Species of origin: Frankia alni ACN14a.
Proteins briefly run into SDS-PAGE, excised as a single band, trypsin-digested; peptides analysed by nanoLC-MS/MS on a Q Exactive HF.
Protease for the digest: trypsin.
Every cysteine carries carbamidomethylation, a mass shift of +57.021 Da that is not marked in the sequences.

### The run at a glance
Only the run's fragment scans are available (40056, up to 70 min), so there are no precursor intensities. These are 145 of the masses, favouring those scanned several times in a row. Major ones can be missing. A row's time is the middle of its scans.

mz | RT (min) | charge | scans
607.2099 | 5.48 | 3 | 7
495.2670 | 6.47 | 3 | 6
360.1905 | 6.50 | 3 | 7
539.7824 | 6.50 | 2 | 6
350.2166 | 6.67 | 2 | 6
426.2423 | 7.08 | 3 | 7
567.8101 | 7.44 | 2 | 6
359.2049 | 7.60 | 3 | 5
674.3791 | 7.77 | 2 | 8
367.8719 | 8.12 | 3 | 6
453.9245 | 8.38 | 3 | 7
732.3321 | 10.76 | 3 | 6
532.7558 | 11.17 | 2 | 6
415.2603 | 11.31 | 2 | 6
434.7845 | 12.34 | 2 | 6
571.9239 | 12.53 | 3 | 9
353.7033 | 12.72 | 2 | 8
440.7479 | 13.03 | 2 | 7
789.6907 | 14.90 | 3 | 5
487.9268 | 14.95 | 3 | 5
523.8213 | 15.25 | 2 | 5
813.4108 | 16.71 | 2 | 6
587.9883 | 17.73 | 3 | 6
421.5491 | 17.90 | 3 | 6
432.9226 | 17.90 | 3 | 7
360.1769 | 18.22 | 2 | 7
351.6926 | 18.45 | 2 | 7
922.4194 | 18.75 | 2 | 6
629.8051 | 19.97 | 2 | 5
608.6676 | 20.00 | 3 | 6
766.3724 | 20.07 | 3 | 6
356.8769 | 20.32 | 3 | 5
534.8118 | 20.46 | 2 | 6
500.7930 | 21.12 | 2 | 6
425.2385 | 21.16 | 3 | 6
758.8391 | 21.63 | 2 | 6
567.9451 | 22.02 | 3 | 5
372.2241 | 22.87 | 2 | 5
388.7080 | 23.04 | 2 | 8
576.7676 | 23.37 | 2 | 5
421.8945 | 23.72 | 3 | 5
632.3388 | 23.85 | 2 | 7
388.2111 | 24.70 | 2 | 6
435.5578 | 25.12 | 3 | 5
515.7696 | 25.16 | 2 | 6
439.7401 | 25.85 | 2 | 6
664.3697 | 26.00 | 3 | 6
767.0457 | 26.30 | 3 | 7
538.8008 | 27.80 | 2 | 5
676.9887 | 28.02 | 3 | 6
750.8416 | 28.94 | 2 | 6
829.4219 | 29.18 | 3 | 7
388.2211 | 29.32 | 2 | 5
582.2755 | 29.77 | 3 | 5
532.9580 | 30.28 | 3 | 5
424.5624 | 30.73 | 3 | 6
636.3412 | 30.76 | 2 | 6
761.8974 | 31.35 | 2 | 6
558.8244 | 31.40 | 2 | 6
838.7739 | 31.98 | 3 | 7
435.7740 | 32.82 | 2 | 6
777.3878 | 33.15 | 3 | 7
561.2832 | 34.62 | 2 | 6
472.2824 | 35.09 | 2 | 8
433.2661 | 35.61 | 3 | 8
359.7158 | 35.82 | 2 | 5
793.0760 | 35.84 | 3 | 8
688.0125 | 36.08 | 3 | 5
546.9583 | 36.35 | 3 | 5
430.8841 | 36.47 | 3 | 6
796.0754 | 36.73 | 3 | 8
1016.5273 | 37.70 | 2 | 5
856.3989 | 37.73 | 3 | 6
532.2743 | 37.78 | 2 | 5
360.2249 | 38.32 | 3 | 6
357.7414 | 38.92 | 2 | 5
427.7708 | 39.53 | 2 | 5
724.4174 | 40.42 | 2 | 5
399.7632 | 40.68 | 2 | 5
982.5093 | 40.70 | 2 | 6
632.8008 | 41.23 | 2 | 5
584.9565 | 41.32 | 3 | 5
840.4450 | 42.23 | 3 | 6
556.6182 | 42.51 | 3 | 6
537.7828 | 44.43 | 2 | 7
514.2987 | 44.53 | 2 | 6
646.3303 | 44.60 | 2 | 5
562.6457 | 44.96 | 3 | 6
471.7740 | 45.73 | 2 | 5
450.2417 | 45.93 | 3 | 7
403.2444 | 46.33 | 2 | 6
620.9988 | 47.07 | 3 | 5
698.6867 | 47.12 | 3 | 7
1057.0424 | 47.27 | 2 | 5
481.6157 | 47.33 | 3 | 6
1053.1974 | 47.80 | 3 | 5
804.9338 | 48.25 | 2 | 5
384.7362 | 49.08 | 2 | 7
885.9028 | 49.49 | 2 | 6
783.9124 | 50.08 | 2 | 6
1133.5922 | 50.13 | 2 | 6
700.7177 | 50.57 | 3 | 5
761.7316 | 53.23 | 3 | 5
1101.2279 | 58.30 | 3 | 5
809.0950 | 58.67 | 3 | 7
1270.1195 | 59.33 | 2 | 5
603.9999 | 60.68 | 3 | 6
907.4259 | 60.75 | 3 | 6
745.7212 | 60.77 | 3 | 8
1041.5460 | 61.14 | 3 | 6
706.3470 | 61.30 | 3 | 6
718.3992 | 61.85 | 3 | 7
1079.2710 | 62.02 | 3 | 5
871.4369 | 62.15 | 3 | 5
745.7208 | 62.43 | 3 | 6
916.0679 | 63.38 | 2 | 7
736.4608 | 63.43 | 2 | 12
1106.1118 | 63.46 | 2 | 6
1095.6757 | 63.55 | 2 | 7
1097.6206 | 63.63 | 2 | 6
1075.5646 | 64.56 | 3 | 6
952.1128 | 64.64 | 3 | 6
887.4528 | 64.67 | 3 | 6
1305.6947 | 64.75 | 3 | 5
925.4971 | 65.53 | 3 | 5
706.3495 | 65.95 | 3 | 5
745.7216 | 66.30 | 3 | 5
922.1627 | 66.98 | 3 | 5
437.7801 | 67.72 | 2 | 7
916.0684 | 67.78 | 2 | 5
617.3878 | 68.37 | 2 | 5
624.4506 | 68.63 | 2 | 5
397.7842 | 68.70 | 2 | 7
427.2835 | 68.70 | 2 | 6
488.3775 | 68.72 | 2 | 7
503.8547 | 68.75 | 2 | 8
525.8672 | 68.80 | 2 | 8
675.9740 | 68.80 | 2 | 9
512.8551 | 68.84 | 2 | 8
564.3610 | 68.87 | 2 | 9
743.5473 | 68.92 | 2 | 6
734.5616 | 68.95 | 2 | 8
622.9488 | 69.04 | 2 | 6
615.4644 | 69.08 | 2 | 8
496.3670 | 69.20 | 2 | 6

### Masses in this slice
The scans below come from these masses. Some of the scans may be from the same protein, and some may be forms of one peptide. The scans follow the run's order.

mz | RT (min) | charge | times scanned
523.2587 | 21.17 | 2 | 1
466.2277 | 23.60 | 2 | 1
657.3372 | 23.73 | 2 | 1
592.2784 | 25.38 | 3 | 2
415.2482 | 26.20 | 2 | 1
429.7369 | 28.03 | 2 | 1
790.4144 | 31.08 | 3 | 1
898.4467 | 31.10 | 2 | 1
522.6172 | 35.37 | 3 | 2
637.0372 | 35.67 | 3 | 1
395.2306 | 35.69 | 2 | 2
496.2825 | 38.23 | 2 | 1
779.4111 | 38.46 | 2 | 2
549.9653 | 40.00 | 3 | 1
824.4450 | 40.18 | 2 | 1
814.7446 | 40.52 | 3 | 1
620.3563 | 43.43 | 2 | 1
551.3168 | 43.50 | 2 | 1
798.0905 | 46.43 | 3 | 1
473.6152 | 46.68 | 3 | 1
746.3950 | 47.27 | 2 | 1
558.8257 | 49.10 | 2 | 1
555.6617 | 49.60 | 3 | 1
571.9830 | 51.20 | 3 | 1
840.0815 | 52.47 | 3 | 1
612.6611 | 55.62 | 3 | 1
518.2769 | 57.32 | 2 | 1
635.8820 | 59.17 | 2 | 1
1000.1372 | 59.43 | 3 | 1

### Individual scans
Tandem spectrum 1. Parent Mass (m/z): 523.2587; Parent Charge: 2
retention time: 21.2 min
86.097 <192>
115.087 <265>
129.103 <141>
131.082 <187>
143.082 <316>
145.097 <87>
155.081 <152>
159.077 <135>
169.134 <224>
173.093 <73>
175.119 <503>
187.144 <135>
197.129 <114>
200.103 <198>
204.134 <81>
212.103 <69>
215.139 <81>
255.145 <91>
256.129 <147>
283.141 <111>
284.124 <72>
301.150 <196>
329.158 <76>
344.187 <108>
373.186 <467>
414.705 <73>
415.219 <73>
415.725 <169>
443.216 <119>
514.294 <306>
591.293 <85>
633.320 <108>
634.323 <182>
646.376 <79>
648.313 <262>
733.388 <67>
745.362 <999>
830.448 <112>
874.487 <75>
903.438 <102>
Match: AAGTPGAMVDR
Estimated confidence: 0.99
Annotation: a2 = 115.087, int GT-CO = 131.082, b2 = 143.082, int PG = 155.081, int GT = 159.077, y1 = 175.119, b3 = 200.103, int GTP = 256.129, b4-H2O = 283.141, b4 = 301.150, y7²⁺ = 373.186, y8-H2O²⁺ = 414.705, y9-H2O²⁺ = 443.216, y5 = 591.293, y6 = 648.313, y7 = 745.362, y9 = 903.438

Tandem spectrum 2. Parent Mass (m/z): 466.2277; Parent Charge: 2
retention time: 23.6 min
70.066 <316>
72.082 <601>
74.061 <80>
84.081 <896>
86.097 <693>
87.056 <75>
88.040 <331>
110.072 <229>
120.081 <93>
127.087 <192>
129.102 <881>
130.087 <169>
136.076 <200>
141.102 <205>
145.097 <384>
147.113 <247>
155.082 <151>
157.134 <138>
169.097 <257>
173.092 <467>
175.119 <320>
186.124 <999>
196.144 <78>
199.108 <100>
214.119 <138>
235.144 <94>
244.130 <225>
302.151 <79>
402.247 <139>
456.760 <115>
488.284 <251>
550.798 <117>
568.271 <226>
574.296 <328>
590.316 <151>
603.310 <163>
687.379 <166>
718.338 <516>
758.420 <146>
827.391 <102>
Match: NVDDALER
Estimated confidence: 0.99
Annotation: immonium V = 72.082, immonium L/I = 86.097, a1 = 87.056, immonium D = 88.040, y1 = 175.119, a2 = 186.124, b2 = 214.119, y4 = 488.284, y5 = 603.310, y6 = 718.338

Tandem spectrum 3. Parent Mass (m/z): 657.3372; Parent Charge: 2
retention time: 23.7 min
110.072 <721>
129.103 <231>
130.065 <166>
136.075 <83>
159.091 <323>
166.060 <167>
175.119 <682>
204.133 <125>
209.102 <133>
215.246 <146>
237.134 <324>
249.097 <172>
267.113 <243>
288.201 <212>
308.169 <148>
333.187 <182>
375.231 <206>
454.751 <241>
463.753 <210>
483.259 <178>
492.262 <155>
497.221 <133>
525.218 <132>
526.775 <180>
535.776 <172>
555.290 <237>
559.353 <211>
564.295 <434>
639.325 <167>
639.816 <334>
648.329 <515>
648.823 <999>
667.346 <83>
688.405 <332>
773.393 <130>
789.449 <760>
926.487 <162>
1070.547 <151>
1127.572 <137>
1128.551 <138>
Match: WGSGHTEAIVTR
Estimated confidence: 0.90
Annotation: immonium H = 110.072, immonium W = 159.091, y1 = 175.119, y3 = 375.231, y8-H2O²⁺ = 454.751, y8²⁺ = 463.753, y9-H2O²⁺ = 483.259, y9²⁺ = 492.262, a5 = 497.221, b5 = 525.218, y10-H2O²⁺ = 526.775, y10²⁺ = 535.776, y11-H2O²⁺ = 555.290, y5 = 559.353, y11²⁺ = 564.295, precursor-H2O²⁺ = 648.329, precursor-NH3²⁺ = 648.823, y6 = 688.405, y7 = 789.449, y8 = 926.487, y10 = 1070.547, y11 = 1127.572

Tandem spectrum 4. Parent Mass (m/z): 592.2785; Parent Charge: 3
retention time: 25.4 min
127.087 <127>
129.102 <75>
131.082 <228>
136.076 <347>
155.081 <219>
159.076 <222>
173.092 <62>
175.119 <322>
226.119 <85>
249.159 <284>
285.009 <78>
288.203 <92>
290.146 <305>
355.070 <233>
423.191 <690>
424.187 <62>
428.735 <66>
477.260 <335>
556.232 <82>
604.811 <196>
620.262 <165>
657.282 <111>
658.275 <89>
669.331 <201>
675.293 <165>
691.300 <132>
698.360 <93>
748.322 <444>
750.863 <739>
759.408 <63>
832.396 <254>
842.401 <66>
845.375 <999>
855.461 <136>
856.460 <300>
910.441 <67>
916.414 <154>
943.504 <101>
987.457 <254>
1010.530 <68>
Match: none found

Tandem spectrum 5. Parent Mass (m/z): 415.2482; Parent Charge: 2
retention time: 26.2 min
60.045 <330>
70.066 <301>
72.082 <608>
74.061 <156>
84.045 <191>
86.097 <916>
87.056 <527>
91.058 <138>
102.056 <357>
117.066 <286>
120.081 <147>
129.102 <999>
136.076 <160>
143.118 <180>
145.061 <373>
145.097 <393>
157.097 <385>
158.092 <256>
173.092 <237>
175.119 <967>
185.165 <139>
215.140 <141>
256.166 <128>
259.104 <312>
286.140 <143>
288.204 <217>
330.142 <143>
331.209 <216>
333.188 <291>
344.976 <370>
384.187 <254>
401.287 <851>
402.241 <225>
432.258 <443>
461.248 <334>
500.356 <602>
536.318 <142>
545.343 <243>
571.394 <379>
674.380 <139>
Match: SGNAVLLR
Estimated confidence: 0.99
Annotation: a1 = 60.045, immonium V = 72.082, immonium L/I = 86.097, immonium N = 87.056, a2 = 117.066, b2 = 145.061, y1-NH3 = 158.092, y1 = 175.119, b3 = 259.104, y2 = 288.204, b4 = 330.142, y3 = 401.287, y4 = 500.356, y5 = 571.394

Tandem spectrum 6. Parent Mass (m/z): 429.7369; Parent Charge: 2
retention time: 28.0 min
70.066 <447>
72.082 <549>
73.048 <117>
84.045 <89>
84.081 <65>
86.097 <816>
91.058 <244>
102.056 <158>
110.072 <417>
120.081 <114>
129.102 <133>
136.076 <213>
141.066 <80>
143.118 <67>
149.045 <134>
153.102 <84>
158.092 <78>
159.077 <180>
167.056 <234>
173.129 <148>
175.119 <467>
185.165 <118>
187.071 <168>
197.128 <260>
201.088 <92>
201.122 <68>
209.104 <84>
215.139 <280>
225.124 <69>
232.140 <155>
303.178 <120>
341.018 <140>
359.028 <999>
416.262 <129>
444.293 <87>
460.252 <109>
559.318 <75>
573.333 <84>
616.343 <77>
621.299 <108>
Match: GEVILDGR
Estimated confidence: 0.90
Annotation: immonium V = 72.082, immonium E-H2O = 84.045, immonium L/I = 86.097, immonium E = 102.056, y1-NH3 = 158.092, a2 = 159.077, y1 = 175.119, b2 = 187.071, y2 = 232.140, y4 = 460.252, y5 = 573.333

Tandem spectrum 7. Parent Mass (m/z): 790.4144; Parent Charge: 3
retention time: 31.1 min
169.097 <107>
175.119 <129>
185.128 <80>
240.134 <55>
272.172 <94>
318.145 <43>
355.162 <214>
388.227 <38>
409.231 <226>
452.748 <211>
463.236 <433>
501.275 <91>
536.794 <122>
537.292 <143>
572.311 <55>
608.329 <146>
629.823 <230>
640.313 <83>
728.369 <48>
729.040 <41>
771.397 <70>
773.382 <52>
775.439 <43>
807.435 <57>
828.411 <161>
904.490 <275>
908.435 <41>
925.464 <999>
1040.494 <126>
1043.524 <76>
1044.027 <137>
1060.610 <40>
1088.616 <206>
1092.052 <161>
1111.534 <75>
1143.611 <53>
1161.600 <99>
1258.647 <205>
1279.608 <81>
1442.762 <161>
Match: IAPPVREPVEPAADPGYAQPHR isolated at M+2
Estimated confidence: 0.99
Annotation: int AP = 169.097, y1 = 175.119, b2 = 185.128, int PAA = 240.134, int PGY = 318.145, int PAAD = 355.162, y3 = 409.231, y8²⁺ = 463.236, y4 = 537.292, y5 = 608.329, y12²⁺ = 640.313, y20³⁺ = 728.369, y6 = 771.397, y7 = 828.411, y8-NH3 = 908.435, y8 = 925.464, y9 = 1040.494, y19²⁺ = 1043.524, y19²⁺ M+1 = 1044.027, a10 = 1060.610, b10 = 1088.616, y20²⁺ = 1092.052, y10 = 1111.534, y12 = 1279.608, b14 = 1442.762

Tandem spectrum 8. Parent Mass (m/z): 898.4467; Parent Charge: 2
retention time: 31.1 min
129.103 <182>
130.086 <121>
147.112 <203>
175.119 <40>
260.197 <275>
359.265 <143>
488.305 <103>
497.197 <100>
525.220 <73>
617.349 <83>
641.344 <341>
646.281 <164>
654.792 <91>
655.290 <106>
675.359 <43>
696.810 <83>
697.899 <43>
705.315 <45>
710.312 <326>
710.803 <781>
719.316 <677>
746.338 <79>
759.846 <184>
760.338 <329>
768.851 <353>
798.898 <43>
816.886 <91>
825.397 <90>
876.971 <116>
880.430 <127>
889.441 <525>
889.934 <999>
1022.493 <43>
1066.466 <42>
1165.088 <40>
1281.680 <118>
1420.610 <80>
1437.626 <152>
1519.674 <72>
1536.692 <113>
Match: QAAEDHREEIEEVLK
Estimated confidence: 0.99
Annotation: y1-H2O = 129.103, y1-NH3 = 130.086, y1 = 147.112, y2 = 260.197, y3 = 359.265, y4 = 488.305, b5-H2O = 497.197, b9-NH3²⁺ = 525.220, y5 = 617.349, y10²⁺ = 641.344, b11-NH3²⁺ = 646.281, b11²⁺ = 654.792, b11²⁺ M+1 = 655.290, b12-H2O²⁺ = 710.312, b12-NH3²⁺ = 710.803, b12²⁺ = 719.316, b13-H2O²⁺ = 759.846, b13-NH3²⁺ = 760.338, b13²⁺ = 768.851, y13²⁺ = 798.898, b14-NH3²⁺ = 816.886, b14²⁺ = 825.397, precursor-H2O²⁺ = 889.441, precursor-NH3²⁺ = 889.934, y10 = 1281.680, b12-NH3 = 1420.610, b12 = 1437.626, b13-NH3 = 1519.674, b13 = 1536.692

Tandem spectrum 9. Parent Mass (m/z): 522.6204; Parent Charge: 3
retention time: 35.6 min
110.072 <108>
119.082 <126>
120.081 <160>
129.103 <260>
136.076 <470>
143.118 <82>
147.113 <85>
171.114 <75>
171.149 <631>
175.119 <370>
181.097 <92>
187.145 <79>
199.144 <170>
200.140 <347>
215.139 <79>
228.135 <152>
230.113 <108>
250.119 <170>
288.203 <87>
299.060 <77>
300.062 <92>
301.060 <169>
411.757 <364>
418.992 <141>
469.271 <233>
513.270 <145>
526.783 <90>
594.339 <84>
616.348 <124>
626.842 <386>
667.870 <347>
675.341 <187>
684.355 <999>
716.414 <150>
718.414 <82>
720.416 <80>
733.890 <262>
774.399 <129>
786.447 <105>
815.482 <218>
Match: VVDSLDDAVAHIRR
Estimated confidence: 0.99
Annotation: immonium H = 110.072, int AV-CO = 143.118, int AV = 171.114, a2 = 171.149, y1 = 175.119, b2 = 199.144, y7²⁺ = 411.757, y8²⁺ = 469.271, y9²⁺ = 526.783, y11²⁺ = 626.842, y12²⁺ = 684.355, y13²⁺ = 733.890

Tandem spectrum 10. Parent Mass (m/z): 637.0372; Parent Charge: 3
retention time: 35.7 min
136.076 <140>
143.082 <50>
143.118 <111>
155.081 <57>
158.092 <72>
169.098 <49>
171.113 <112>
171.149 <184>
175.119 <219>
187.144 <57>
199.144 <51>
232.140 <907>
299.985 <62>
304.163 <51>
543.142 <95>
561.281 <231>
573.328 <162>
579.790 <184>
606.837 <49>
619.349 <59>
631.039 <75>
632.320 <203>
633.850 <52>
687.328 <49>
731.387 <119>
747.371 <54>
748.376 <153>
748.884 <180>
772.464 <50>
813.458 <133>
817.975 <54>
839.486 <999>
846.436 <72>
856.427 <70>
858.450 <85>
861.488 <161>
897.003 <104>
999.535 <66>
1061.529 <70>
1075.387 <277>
Against scan 6, the neutral mass is about 1050.63 Da heavier. Recurring here: that scan's y1, y2 and y5.
Match: VASGLLRPTRGEVILDGR
Estimated confidence: 0.90
Annotation: a2 = 143.118, y1-NH3 = 158.092, b2 = 171.113, y1 = 175.119, y2 = 232.140, y5 = 573.328, y11²⁺ = 606.837, b12²⁺ = 619.349, precursor-H2O³⁺ = 631.039, y15-NH3²⁺ = 817.975, b16²⁺ = 839.486, y16-NH3²⁺ = 861.488, y17-NH3²⁺ = 897.003

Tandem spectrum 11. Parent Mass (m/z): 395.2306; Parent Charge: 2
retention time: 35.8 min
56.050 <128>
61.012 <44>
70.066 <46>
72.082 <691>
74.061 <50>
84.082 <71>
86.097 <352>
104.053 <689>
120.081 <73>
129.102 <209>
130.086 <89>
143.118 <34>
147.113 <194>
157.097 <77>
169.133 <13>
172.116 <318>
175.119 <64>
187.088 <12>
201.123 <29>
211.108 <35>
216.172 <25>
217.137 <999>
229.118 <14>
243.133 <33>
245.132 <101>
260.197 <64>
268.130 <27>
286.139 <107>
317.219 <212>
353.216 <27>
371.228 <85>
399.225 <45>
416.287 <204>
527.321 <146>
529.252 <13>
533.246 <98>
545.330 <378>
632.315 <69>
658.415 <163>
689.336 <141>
Match: MIEVGLK
Estimated confidence: 0.99
Annotation: immonium V = 72.082, immonium K-NH3 = 84.082, immonium L/I = 86.097, immonium M = 104.053, y1-H2O = 129.102, y1-NH3 = 130.086, y1 = 147.113, int VG = 157.097, int EV-CO = 201.123, int EV-H2O = 211.108, a2 = 217.137, int EV = 229.118, int IE = 243.133, b2 = 245.132, y2 = 260.197, int EVG-H2O = 268.130, int EVG = 286.139, y3 = 317.219, int IEVG = 399.225, y4 = 416.287, y5-H2O = 527.321, y5 = 545.330, y6 = 658.415

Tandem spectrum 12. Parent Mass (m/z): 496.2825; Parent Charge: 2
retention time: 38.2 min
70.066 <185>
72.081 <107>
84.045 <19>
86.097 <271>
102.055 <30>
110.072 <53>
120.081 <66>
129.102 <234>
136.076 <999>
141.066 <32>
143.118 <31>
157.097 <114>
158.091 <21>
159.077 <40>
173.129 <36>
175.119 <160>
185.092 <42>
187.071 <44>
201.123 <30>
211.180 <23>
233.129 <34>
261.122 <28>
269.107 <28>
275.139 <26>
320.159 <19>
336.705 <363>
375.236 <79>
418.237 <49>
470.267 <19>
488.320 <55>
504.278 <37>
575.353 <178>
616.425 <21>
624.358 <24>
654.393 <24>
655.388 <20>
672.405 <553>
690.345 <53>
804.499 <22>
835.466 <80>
Match: GVYPSLTVR
Estimated confidence: 0.99
Annotation: immonium P = 70.066, immonium V = 72.081, immonium L/I = 86.097, a2 = 129.102, immonium Y = 136.076, b2 = 157.097, y1-NH3 = 158.091, int SL-CO = 173.129, y1 = 175.119, int PS = 185.092, int SL = 201.123, int YP-CO = 233.129, int YP = 261.122, b3 = 320.159, y6²⁺ = 336.705, y3 = 375.236, y7²⁺ = 418.237, y4 = 488.320, y5 = 575.353, y6-H2O = 654.393, y6 = 672.405, y7 = 835.466

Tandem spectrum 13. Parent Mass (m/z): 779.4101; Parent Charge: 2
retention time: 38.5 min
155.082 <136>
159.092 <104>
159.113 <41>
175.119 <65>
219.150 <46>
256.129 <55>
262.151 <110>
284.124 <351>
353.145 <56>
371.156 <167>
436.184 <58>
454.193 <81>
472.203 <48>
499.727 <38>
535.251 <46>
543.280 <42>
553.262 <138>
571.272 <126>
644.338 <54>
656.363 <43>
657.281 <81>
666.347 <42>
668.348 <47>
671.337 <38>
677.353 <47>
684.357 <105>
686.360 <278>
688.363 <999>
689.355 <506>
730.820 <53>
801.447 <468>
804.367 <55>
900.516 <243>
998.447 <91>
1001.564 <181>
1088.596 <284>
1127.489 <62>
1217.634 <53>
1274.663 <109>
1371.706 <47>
Match: VSPGESTVIPTVESR
Estimated confidence: 0.99
Annotation: int PG = 155.082, a2 = 159.113, y1 = 175.119, y2 = 262.151, int PGE = 284.124, int SPGE = 371.156, int PGEST = 472.203, int PGESTV = 571.272, y6-NH3 = 671.337, y13-H2O²⁺ = 677.353, y13²⁺ = 686.360, y6 = 688.363, y7 = 801.447, y8 = 900.516, y9 = 1001.564, y10 = 1088.596, y11 = 1217.634, y12 = 1274.663, y13 = 1371.706

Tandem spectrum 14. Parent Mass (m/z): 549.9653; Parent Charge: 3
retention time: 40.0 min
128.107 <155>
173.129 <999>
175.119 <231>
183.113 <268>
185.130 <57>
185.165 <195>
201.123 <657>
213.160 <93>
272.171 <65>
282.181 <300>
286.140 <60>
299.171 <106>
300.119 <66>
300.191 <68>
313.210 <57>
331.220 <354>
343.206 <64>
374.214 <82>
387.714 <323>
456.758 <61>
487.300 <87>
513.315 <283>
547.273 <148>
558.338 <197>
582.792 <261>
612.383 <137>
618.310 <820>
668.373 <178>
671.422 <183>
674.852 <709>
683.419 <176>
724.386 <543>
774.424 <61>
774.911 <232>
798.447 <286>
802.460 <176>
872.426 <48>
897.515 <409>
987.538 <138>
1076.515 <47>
Match: VTVIAAGFDTVQDRR
Estimated confidence: 0.99
Annotation: a2 = 173.129, y1 = 175.119, b2-H2O = 183.113, int IA = 185.130, int VI-CO = 185.165, b2 = 201.123, int VI = 213.160, b3-H2O = 282.181, b3 = 300.191, y2-H2O = 313.210, y2 = 331.220, y6²⁺ = 387.714, y9²⁺ = 547.273, y10²⁺ = 582.792, y11²⁺ = 618.310, y12²⁺ = 674.852, y13²⁺ = 724.386, y6 = 774.424, y14²⁺ = 774.911, y7-NH3 = 872.426, y9-NH3 = 1076.515
Further peaks fit a co-eluting peptide: TVVDAVGLAPR (2+), giving y2 = 272.171, y3 = 343.206, y5 = 513.315, y6 = 612.383, y7 = 683.419, y8 = 798.447, y9 = 897.515

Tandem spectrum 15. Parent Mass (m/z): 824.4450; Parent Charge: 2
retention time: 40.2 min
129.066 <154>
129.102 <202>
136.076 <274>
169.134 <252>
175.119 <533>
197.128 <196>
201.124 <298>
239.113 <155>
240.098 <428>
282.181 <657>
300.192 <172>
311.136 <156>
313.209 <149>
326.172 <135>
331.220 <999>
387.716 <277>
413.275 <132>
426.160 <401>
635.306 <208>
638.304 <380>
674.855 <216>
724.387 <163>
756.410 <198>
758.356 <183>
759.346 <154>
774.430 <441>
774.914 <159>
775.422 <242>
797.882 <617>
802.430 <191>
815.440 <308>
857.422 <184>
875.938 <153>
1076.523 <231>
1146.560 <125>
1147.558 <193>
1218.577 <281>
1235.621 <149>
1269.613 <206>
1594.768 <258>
The same neutral mass as scan 14, in a different charge state and at about the same time. The peaks in common include scan 14's b2, b3, y1, y2, y6, y12²⁺, y13²⁺ and y14²⁺.
Match: VTVIAAGFDTVQDRR
Estimated confidence: 0.99
Annotation: int AG = 129.066, y1 = 175.119, b2 = 201.124, b3-H2O = 282.181, b3 = 300.192, y2-H2O = 313.209, y2 = 331.220, b4 = 413.275, y12²⁺ = 674.855, y13²⁺ = 724.387, y6-H2O = 756.410, y6 = 774.430, y14²⁺ = 774.914, y14²⁺ M+1 = 775.422, precursor-H2O²⁺ = 815.440, y9-NH3 = 1076.523, y10-H2O = 1146.560, y10-NH3 = 1147.558, y11-NH3 = 1218.577, y11 = 1235.621

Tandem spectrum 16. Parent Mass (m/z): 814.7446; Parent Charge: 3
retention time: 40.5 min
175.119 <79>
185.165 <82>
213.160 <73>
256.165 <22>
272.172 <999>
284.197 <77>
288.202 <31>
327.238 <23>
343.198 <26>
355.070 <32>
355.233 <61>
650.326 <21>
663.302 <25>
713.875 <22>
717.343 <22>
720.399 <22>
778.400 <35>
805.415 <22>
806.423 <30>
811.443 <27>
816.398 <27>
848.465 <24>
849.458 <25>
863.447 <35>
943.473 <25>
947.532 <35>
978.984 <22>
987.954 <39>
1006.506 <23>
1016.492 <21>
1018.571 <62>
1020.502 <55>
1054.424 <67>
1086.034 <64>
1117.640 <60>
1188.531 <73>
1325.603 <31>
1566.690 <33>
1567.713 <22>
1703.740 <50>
Match: VLAALHDAGVAVHGDEAVCAVDPR
Estimated confidence: 0.99
Annotation: y1 = 175.119, a2 = 185.165, b2 = 213.160, int LAA = 256.165, y2 = 272.172, b3 = 284.197, a4 = 327.238, b4 = 355.233, y12²⁺ = 663.302, b15²⁺ = 713.875, y6 = 717.343, b7 = 720.399, b16²⁺ = 778.400, y7 = 816.398, b9 = 848.465, b18²⁺ = 863.447, b19²⁺ = 943.473, b10 = 947.532, b20²⁺ = 978.984, y19²⁺ = 987.954, y9 = 1016.492, b11 = 1018.571, b22²⁺ = 1086.034, b12 = 1117.640, y11 = 1188.531, y12 = 1325.603

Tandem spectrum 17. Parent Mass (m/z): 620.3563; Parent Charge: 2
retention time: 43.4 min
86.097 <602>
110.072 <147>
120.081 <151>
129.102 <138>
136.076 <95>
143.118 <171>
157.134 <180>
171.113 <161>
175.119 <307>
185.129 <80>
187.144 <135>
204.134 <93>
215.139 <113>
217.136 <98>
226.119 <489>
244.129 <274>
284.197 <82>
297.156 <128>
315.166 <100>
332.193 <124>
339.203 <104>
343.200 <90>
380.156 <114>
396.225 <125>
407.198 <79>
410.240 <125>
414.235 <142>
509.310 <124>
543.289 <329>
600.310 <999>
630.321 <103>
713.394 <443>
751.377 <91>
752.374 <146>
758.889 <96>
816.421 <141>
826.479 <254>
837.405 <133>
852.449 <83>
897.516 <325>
Match: GSVVALLGPNGAGK
Estimated confidence: 0.99
Annotation: immonium L/I = 86.097, y1-H2O = 129.102, int VA-CO = 143.118, int AL-CO = 157.134, int VA = 171.113, int AL = 185.129, y2 = 204.134, b3-H2O = 226.119, b3 = 244.129, int VAL = 284.197, y4-NH3 = 315.166, y4 = 332.193, b4 = 343.200, b5-H2O = 396.225, b5 = 414.235, b6-H2O = 509.310, y6 = 543.289, y7 = 600.310, y8 = 713.394, y9 = 826.479, y10 = 897.516

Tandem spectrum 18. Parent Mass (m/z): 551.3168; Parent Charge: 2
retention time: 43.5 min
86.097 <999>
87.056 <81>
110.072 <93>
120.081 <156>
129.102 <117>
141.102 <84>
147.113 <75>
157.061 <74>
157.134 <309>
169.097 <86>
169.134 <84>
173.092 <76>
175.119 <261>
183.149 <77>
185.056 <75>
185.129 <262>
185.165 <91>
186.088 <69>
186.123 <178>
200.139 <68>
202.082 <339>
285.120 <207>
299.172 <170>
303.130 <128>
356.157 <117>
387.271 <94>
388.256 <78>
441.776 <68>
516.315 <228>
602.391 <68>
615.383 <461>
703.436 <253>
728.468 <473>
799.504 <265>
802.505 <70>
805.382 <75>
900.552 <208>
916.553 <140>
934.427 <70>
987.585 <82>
Match: SNTALVEVLR
Estimated confidence: 0.99
Annotation: immonium L/I = 86.097, immonium N = 87.056, int TA = 173.092, y1 = 175.119, b2-NH3 = 185.056, b2 = 202.082, b3-H2O = 285.120, b3 = 303.130, b4-H2O = 356.157, y3 = 387.271, y8-H2O²⁺ = 441.776, y4 = 516.315, y5 = 615.383, y6 = 728.468, y7 = 799.504, y8 = 900.552
Further peaks fit a co-eluting peptide: IANVTTLAGLK (2+), giving y1 = 147.113, b2 = 185.129, b3 = 299.172, y4 = 388.256, y6 = 602.391, y7 = 703.436, y8 = 802.505, y9 = 916.553, y10 = 987.585

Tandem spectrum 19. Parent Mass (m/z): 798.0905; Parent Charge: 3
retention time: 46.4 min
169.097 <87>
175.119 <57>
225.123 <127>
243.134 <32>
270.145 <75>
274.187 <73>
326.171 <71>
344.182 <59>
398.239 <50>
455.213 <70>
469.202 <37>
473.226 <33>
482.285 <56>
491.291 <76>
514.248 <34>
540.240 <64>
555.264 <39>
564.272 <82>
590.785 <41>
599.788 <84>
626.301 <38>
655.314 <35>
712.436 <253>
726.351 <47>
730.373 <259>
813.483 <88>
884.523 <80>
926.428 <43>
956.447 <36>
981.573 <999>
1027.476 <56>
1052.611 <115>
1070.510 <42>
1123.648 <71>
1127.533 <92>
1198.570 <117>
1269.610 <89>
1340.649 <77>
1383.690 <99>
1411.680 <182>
Match: [+42.0106]-TVTETRPGGEGAAAAPATPVLEVR
Estimated confidence: 0.99
Annotation: int AP = 169.097, y1 = 175.119, b2-H2O = 225.123, b2 = 243.134, int PAT = 270.145, y2 = 274.187, b3-H2O = 326.171, b3 = 344.182, y7-H2O²⁺ = 398.239, b4-H2O = 455.213, int PGGEGA = 469.202, b4 = 473.226, y9-H2O²⁺ = 482.285, y9²⁺ = 491.291, b11-H2O²⁺ = 555.264, b11²⁺ = 564.272, b12-H2O²⁺ = 590.785, b12²⁺ = 599.788, b13-H2O²⁺ = 626.301, y6 = 712.436, b6 = 730.373, y7 = 813.483, y8 = 884.523, y9 = 981.573, y10 = 1052.611, b10 = 1070.510, y11 = 1123.648, b11 = 1127.533, b12 = 1198.570, b13 = 1269.610, b14 = 1340.649, a15 = 1383.690, b15 = 1411.680

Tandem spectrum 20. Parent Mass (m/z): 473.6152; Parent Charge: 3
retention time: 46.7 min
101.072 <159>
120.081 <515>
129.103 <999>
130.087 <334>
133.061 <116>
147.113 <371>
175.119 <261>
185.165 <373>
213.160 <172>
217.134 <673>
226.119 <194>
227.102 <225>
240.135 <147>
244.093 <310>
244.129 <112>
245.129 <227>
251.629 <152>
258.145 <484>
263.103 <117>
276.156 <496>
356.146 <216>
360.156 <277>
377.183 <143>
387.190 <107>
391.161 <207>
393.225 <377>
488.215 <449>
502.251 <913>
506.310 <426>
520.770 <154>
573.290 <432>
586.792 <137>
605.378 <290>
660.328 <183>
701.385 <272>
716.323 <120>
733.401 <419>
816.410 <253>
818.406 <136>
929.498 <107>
Match: IDKVTSGIVLFAR
Estimated confidence: 0.90
Annotation: immonium F = 120.081, y1 = 175.119, y3 = 393.225, y4 = 506.310, y5 = 605.378, b7 = 701.385

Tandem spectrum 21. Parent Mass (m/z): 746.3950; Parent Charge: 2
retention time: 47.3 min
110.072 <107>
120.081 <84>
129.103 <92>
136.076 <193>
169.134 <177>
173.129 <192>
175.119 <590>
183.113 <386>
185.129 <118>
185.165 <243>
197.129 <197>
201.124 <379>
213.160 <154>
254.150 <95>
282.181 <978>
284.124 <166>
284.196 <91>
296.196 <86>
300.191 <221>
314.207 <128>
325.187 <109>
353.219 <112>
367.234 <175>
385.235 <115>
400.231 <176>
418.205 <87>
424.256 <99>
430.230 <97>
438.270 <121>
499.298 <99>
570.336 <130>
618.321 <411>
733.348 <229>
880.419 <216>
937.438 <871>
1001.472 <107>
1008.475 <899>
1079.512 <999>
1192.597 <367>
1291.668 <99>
Relative to scan 14, the neutral mass is about 156.10 Da lighter. Shared peaks include that scan's b2, b3 and y1. Shifted by that mass: that scan's y6 to 618.321 (y5 here).
Match: VTVIAAGFDTVQDR
Estimated confidence: 0.99
Annotation: immonium F = 120.081, a2 = 173.129, y1 = 175.119, b2-H2O = 183.113, int IA = 185.129, int VI-CO = 185.165, b2 = 201.124, int VI = 213.160, b3-H2O = 282.181, int VIA = 284.196, int TVI-H2O = 296.196, b3 = 300.191, int TVI = 314.207, y3 = 418.205, y5 = 618.321, y6 = 733.348, y7 = 880.419, y8 = 937.438, y9 = 1008.475, y10 = 1079.512, y11 = 1192.597, y12 = 1291.668
Further peaks fit a co-eluting peptide: HPAPPSADLDPADAAELAVPGAR (3+), giving y4 = 400.231, y5 = 499.298, y6 = 570.336, b10 = 1001.472

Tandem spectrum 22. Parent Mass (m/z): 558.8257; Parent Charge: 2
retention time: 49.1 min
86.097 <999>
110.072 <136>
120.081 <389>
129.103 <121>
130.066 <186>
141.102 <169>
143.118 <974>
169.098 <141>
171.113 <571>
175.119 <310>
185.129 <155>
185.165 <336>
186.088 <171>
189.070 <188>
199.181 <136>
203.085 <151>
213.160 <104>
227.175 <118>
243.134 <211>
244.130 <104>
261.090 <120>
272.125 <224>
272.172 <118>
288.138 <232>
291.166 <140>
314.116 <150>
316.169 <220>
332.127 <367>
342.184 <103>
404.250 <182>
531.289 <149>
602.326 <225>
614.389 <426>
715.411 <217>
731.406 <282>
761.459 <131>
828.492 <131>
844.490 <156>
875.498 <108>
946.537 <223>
Match: AVANFPILGSK
Estimated confidence: 0.99
Annotation: immonium L/I = 86.097, immonium F = 120.081, y1-H2O = 129.103, a2 = 143.118, b2 = 171.113, int AN = 186.088, int IL-CO = 199.181, int IL = 227.175, y3 = 291.166, y4 = 404.250, y6 = 614.389, y7 = 761.459, y8 = 875.498, y9 = 946.537
Further peaks fit a co-eluting peptide: MGVLLADVAAR (2+), giving y1 = 175.119, b2 = 189.070, b3 = 288.138, y5 = 531.289, y6 = 602.326, y7 = 715.411, y8 = 828.492

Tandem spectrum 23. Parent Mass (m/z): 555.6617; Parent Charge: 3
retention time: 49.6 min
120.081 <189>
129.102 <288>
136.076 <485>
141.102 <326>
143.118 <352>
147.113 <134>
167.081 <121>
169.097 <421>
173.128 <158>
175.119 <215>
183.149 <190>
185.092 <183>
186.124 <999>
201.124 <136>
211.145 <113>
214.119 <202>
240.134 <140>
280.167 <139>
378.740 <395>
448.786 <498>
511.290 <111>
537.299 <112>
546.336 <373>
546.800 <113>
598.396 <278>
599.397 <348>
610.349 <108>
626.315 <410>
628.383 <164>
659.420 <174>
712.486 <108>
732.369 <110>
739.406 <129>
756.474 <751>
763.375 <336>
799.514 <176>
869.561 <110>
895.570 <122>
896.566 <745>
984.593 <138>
Match: GLPAAGTIDLPLSVGRK
Estimated confidence: 0.90
Annotation: y1-H2O = 129.102, a2 = 143.118, y1 = 147.113, int PAA = 240.134, y7²⁺ = 378.740, int PAAGTI = 511.290, y5 = 546.336, y6 = 659.420, y7 = 756.474, y8 = 869.561, y9 = 984.593

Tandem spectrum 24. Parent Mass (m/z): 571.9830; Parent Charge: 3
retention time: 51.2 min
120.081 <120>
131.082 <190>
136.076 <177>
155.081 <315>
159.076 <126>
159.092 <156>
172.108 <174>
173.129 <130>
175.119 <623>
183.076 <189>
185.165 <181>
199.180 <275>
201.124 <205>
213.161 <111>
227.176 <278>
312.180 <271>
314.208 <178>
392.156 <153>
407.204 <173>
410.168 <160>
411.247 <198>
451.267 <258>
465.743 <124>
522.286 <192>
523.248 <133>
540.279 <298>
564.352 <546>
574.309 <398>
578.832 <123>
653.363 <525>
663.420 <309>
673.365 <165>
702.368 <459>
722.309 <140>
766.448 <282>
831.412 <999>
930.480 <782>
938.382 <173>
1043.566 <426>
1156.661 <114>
Match: QAGTSLLLVEQYVHR
Estimated confidence: 0.99
Annotation: int GT-CO = 131.082, immonium Y = 136.076, int GT = 159.076, a2 = 172.108, int SL-CO = 173.129, y1 = 175.119, b2-NH3 = 183.076, int LV-CO = 185.165, int LL-CO = 199.180, int SL = 201.124, int LV = 213.161, int LL = 227.176, y2 = 312.180, int SLL = 314.208, y6-H2O²⁺ = 407.204, y3 = 411.247, y7²⁺ = 465.743, y8²⁺ = 522.286, b6-H2O = 540.279, y4 = 574.309, y9²⁺ = 578.832, b7-H2O = 653.363, y5 = 702.368, b8-H2O = 766.448, y6 = 831.412, y7 = 930.480, y8 = 1043.566

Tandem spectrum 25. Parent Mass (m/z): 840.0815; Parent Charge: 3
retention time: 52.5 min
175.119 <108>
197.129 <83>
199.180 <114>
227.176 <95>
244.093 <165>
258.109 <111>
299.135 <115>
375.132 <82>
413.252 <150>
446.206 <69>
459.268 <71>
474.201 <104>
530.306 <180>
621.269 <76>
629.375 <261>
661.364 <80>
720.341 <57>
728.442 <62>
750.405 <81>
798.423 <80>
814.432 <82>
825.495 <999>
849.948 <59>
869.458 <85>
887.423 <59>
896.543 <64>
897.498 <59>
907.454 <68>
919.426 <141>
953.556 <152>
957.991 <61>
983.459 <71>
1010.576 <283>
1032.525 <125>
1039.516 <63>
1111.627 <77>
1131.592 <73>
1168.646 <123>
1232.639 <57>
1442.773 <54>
Match: GADMVFVTAGEGGGTGTGGAPVVANVAR
Estimated confidence: 0.99
Annotation: y1 = 175.119, int PV = 197.129, b3 = 244.093, b4 = 375.132, y8²⁺ = 413.252, a5 = 446.206, y4 = 459.268, b5 = 474.201, y5 = 530.306, b6 = 621.269, y6 = 629.375, b7 = 720.341, y7 = 728.442, y8 = 825.495, y10 = 953.556, y11 = 1010.576, y12 = 1111.627, y13 = 1168.646
Further peaks fit a co-eluting peptide: GAELAYTDAGAGPLTVYAHGLTQSR (3+), giving b3 = 258.109, y6 = 661.364, y7 = 798.423, y8 = 869.458, y9 = 1032.525, y10 = 1131.592, y11 = 1232.639, y13 = 1442.773

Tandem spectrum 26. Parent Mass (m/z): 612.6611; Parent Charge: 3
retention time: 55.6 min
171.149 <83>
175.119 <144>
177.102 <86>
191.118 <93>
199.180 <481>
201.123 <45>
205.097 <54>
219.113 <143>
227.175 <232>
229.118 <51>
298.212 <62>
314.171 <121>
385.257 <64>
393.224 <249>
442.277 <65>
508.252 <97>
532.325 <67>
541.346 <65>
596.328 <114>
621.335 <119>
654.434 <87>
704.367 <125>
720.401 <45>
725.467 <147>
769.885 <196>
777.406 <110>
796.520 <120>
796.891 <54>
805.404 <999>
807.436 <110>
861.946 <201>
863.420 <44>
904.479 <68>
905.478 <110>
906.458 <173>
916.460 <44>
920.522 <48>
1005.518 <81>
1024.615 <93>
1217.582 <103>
Match: LLAMTDRDISVLDAFR
Estimated confidence: 0.99
Annotation: y1 = 175.119, int AF-CO = 191.118, a2 = 199.180, int IS = 201.123, int AF = 219.113, b2 = 227.175, int DI = 229.118, b3 = 298.212, y3 = 393.224, y4 = 508.252, y10²⁺ = 596.328, y5 = 621.335, y12²⁺ = 704.367, y6 = 720.401, y13²⁺ = 769.885, y14-NH3²⁺ = 796.891, y14²⁺ = 805.404, y7 = 807.436, y15²⁺ = 861.946, b8 = 916.460, y8 = 920.522
Further peaks fit a co-eluting peptide: VVDLAAIVPAVR (2+), giving b3 = 314.171, y4 = 442.277, y5 = 541.346, y6 = 654.434, y7 = 725.467, y10 = 1024.615

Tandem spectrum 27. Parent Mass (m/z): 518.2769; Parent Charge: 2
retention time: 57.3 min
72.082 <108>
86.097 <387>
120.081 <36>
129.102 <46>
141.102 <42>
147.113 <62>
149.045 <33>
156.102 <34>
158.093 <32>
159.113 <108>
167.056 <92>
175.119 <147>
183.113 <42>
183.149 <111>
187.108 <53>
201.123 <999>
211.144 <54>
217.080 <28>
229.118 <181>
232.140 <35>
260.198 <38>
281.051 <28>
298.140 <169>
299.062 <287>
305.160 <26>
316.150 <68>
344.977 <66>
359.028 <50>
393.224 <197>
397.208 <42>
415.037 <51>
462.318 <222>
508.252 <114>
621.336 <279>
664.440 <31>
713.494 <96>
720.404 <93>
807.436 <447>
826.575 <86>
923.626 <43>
Relative to scan 26, this peptide measures about 800.42 Da lighter. Recurring here: scan 26's y1, y3, y4, y5, y6 and y7.
Match: DISVLDAFR
Estimated confidence: 0.99
Annotation: immonium V = 72.082, immonium L/I = 86.097, immonium F = 120.081, y1-NH3 = 158.093, int SV-CO = 159.113, y1 = 175.119, int SV = 187.108, a2 = 201.123, b2 = 229.118, b3-H2O = 298.140, y2-NH3 = 305.160, b3 = 316.150, y3 = 393.224, b4-H2O = 397.208, y4 = 508.252, y5 = 621.336, y6 = 720.404, y7 = 807.436
Further peaks fit a co-eluting peptide: IPLNLLLLK (2+), giving y1 = 147.113, b2 = 211.144, y2 = 260.198, b6 = 664.440, y6 = 713.494, y7 = 826.575, y8 = 923.626

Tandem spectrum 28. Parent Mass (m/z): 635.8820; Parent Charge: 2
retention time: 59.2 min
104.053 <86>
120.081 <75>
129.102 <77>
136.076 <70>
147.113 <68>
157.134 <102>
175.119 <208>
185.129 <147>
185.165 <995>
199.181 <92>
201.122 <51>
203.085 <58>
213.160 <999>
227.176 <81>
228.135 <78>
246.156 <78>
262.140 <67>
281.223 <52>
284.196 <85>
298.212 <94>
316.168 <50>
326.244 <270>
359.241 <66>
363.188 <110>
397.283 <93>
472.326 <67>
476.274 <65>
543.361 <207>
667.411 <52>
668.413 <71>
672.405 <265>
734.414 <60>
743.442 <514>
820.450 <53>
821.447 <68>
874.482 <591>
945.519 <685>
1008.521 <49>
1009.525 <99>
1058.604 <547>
Match: VLLAMAEALLAR
Estimated confidence: 0.99
Annotation: immonium M = 104.053, int LA-CO = 157.134, y1 = 175.119, int LA = 185.129, a2 = 185.165, int LL-CO = 199.181, int AM = 203.085, b2 = 213.160, int LL = 227.176, y2 = 246.156, int LLA = 298.212, int LAM = 316.168, b3 = 326.244, y3 = 359.241, b4 = 397.283, y4 = 472.326, y5 = 543.361, y6 = 672.405, y7 = 743.442, y8 = 874.482, y9 = 945.519, y10 = 1058.604
Further peaks fit a co-eluting peptide: VLGGLGVAIISTSSGLLTDK (3+), giving y1 = 147.113, y2 = 262.140, y3 = 363.188, y4 = 476.274, b8 = 667.411, y10 = 1008.521

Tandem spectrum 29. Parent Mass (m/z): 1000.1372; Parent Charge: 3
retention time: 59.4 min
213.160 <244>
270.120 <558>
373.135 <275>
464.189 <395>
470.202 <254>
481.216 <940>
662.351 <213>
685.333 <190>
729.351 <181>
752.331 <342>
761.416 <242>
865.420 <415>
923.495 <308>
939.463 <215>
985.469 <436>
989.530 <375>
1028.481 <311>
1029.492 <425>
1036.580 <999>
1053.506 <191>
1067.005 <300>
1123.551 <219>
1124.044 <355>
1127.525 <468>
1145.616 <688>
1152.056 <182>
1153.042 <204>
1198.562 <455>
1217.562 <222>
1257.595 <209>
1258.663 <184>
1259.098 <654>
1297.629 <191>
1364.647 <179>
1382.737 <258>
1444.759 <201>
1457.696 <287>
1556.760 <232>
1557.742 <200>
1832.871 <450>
Match: IVFDGRPEDVAEEVFEHYLGVDPNHGG isolated at M+1
Estimated confidence: 0.90
Annotation: b2 = 213.160, y3 = 270.120, y5-NH3 = 464.189, y5 = 481.216, b13²⁺ = 729.351, y8 = 752.331, y9 = 865.420, b17²⁺ = 985.469, y10 = 1028.481, b9 = 1029.492, b18²⁺ = 1067.005, b19²⁺ = 1123.551, b19²⁺ M+1 = 1124.044, b20²⁺ = 1152.056, b22²⁺ = 1259.098, b24²⁺ = 1364.647, b13 = 1457.696, b14 = 1556.760, b16 = 1832.871

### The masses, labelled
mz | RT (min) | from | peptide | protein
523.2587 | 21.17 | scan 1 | AAGTPGAMVDR | proA
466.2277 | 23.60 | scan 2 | NVDDALER | livF
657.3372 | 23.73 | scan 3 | WGSGHTEAIVTR | proA
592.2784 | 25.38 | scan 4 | not assigned | -
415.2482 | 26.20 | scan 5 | SGNAVLLR | proA
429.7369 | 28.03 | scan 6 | GEVILDGR | livF
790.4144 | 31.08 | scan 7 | IAPPVREPVEPAADPGYAQPHR isolated at M+2 | ftsZ
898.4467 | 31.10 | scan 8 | QAAEDHREEIEEVLK | ftsZ
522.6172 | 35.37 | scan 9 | VVDSLDDAVAHIRR | proA
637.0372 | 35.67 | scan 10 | VASGLLRPTRGEVILDGR | livF
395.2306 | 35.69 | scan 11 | MIEVGLK | ftsZ
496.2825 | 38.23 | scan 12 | GVYPSLTVR | livF
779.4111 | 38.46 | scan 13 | VSPGESTVIPTVESR | ftsZ
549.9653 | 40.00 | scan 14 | VTVIAAGFDTVQDRR | ftsZ
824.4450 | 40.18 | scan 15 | VTVIAAGFDTVQDRR | ftsZ
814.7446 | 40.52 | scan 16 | VLAALHDAGVAVHGDEAVCAVDPR | proA
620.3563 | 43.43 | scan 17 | GSVVALLGPNGAGK | livF
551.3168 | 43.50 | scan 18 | SNTALVEVLR | proA
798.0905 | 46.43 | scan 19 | [+42.0106]-TVTETRPGGEGAAAAPATPVLEVR | livF
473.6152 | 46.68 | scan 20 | IDKVTSGIVLFAR | RNA pseudouridylate synthase (Q0RRS8)
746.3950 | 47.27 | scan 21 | VTVIAAGFDTVQDR | ftsZ
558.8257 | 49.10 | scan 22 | AVANFPILGSK | livF
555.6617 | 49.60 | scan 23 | GLPAAGTIDLPLSVGRK | RNA pseudouridylate synthase (Q0RRS8)
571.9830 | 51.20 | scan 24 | QAGTSLLLVEQYVHR | livF
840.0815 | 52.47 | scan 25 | GADMVFVTAGEGGGTGTGGAPVVANVAR | ftsZ
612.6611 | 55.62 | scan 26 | LLAMTDRDISVLDAFR | ftsZ
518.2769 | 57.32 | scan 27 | DISVLDAFR | ftsZ
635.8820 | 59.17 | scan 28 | VLLAMAEALLAR | proA
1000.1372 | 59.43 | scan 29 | IVFDGRPEDVAEEVFEHYLGVDPNHGG isolated at M+1 | livF

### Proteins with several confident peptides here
- Scans 1, 3, 5, 9, 16, 18 and 28: 7 peptides of Gamma-glutamyl phosphate reductase (proA, Q0RPF2). These scans cover residues 21-32, 49-59, 130-137, 145-154, 267-290 and 312-337 of its 407 residues.
- Scans 2, 6, 10, 12, 17, 19, 22, 24 and 29: 9 peptides of High-affinity branched-chain amino acid transport protein (ABC superfamily, atp_bind) (livF, Q0RKF4). These scans cover residues 2-25, 47-60, 66-83, 106-114, 125-143, 198-212 and 228-254 of its 254 residues.
- Scans 7, 8, 11, 13, 14, 15, 21, 25, 26 and 27: 9 peptides of Cell division protein FtsZ (ftsZ, Q0RNN7). These scans cover residues 67-73, 117-159, 206-221, 345-359 and 472-508 of its 544 residues.
- Scans 20 and 23: 2 peptides of RNA pseudouridylate synthase (FRAAL1074, Q0RRS8). These scans cover residues 61-73 and 102-118 of its 303 residues.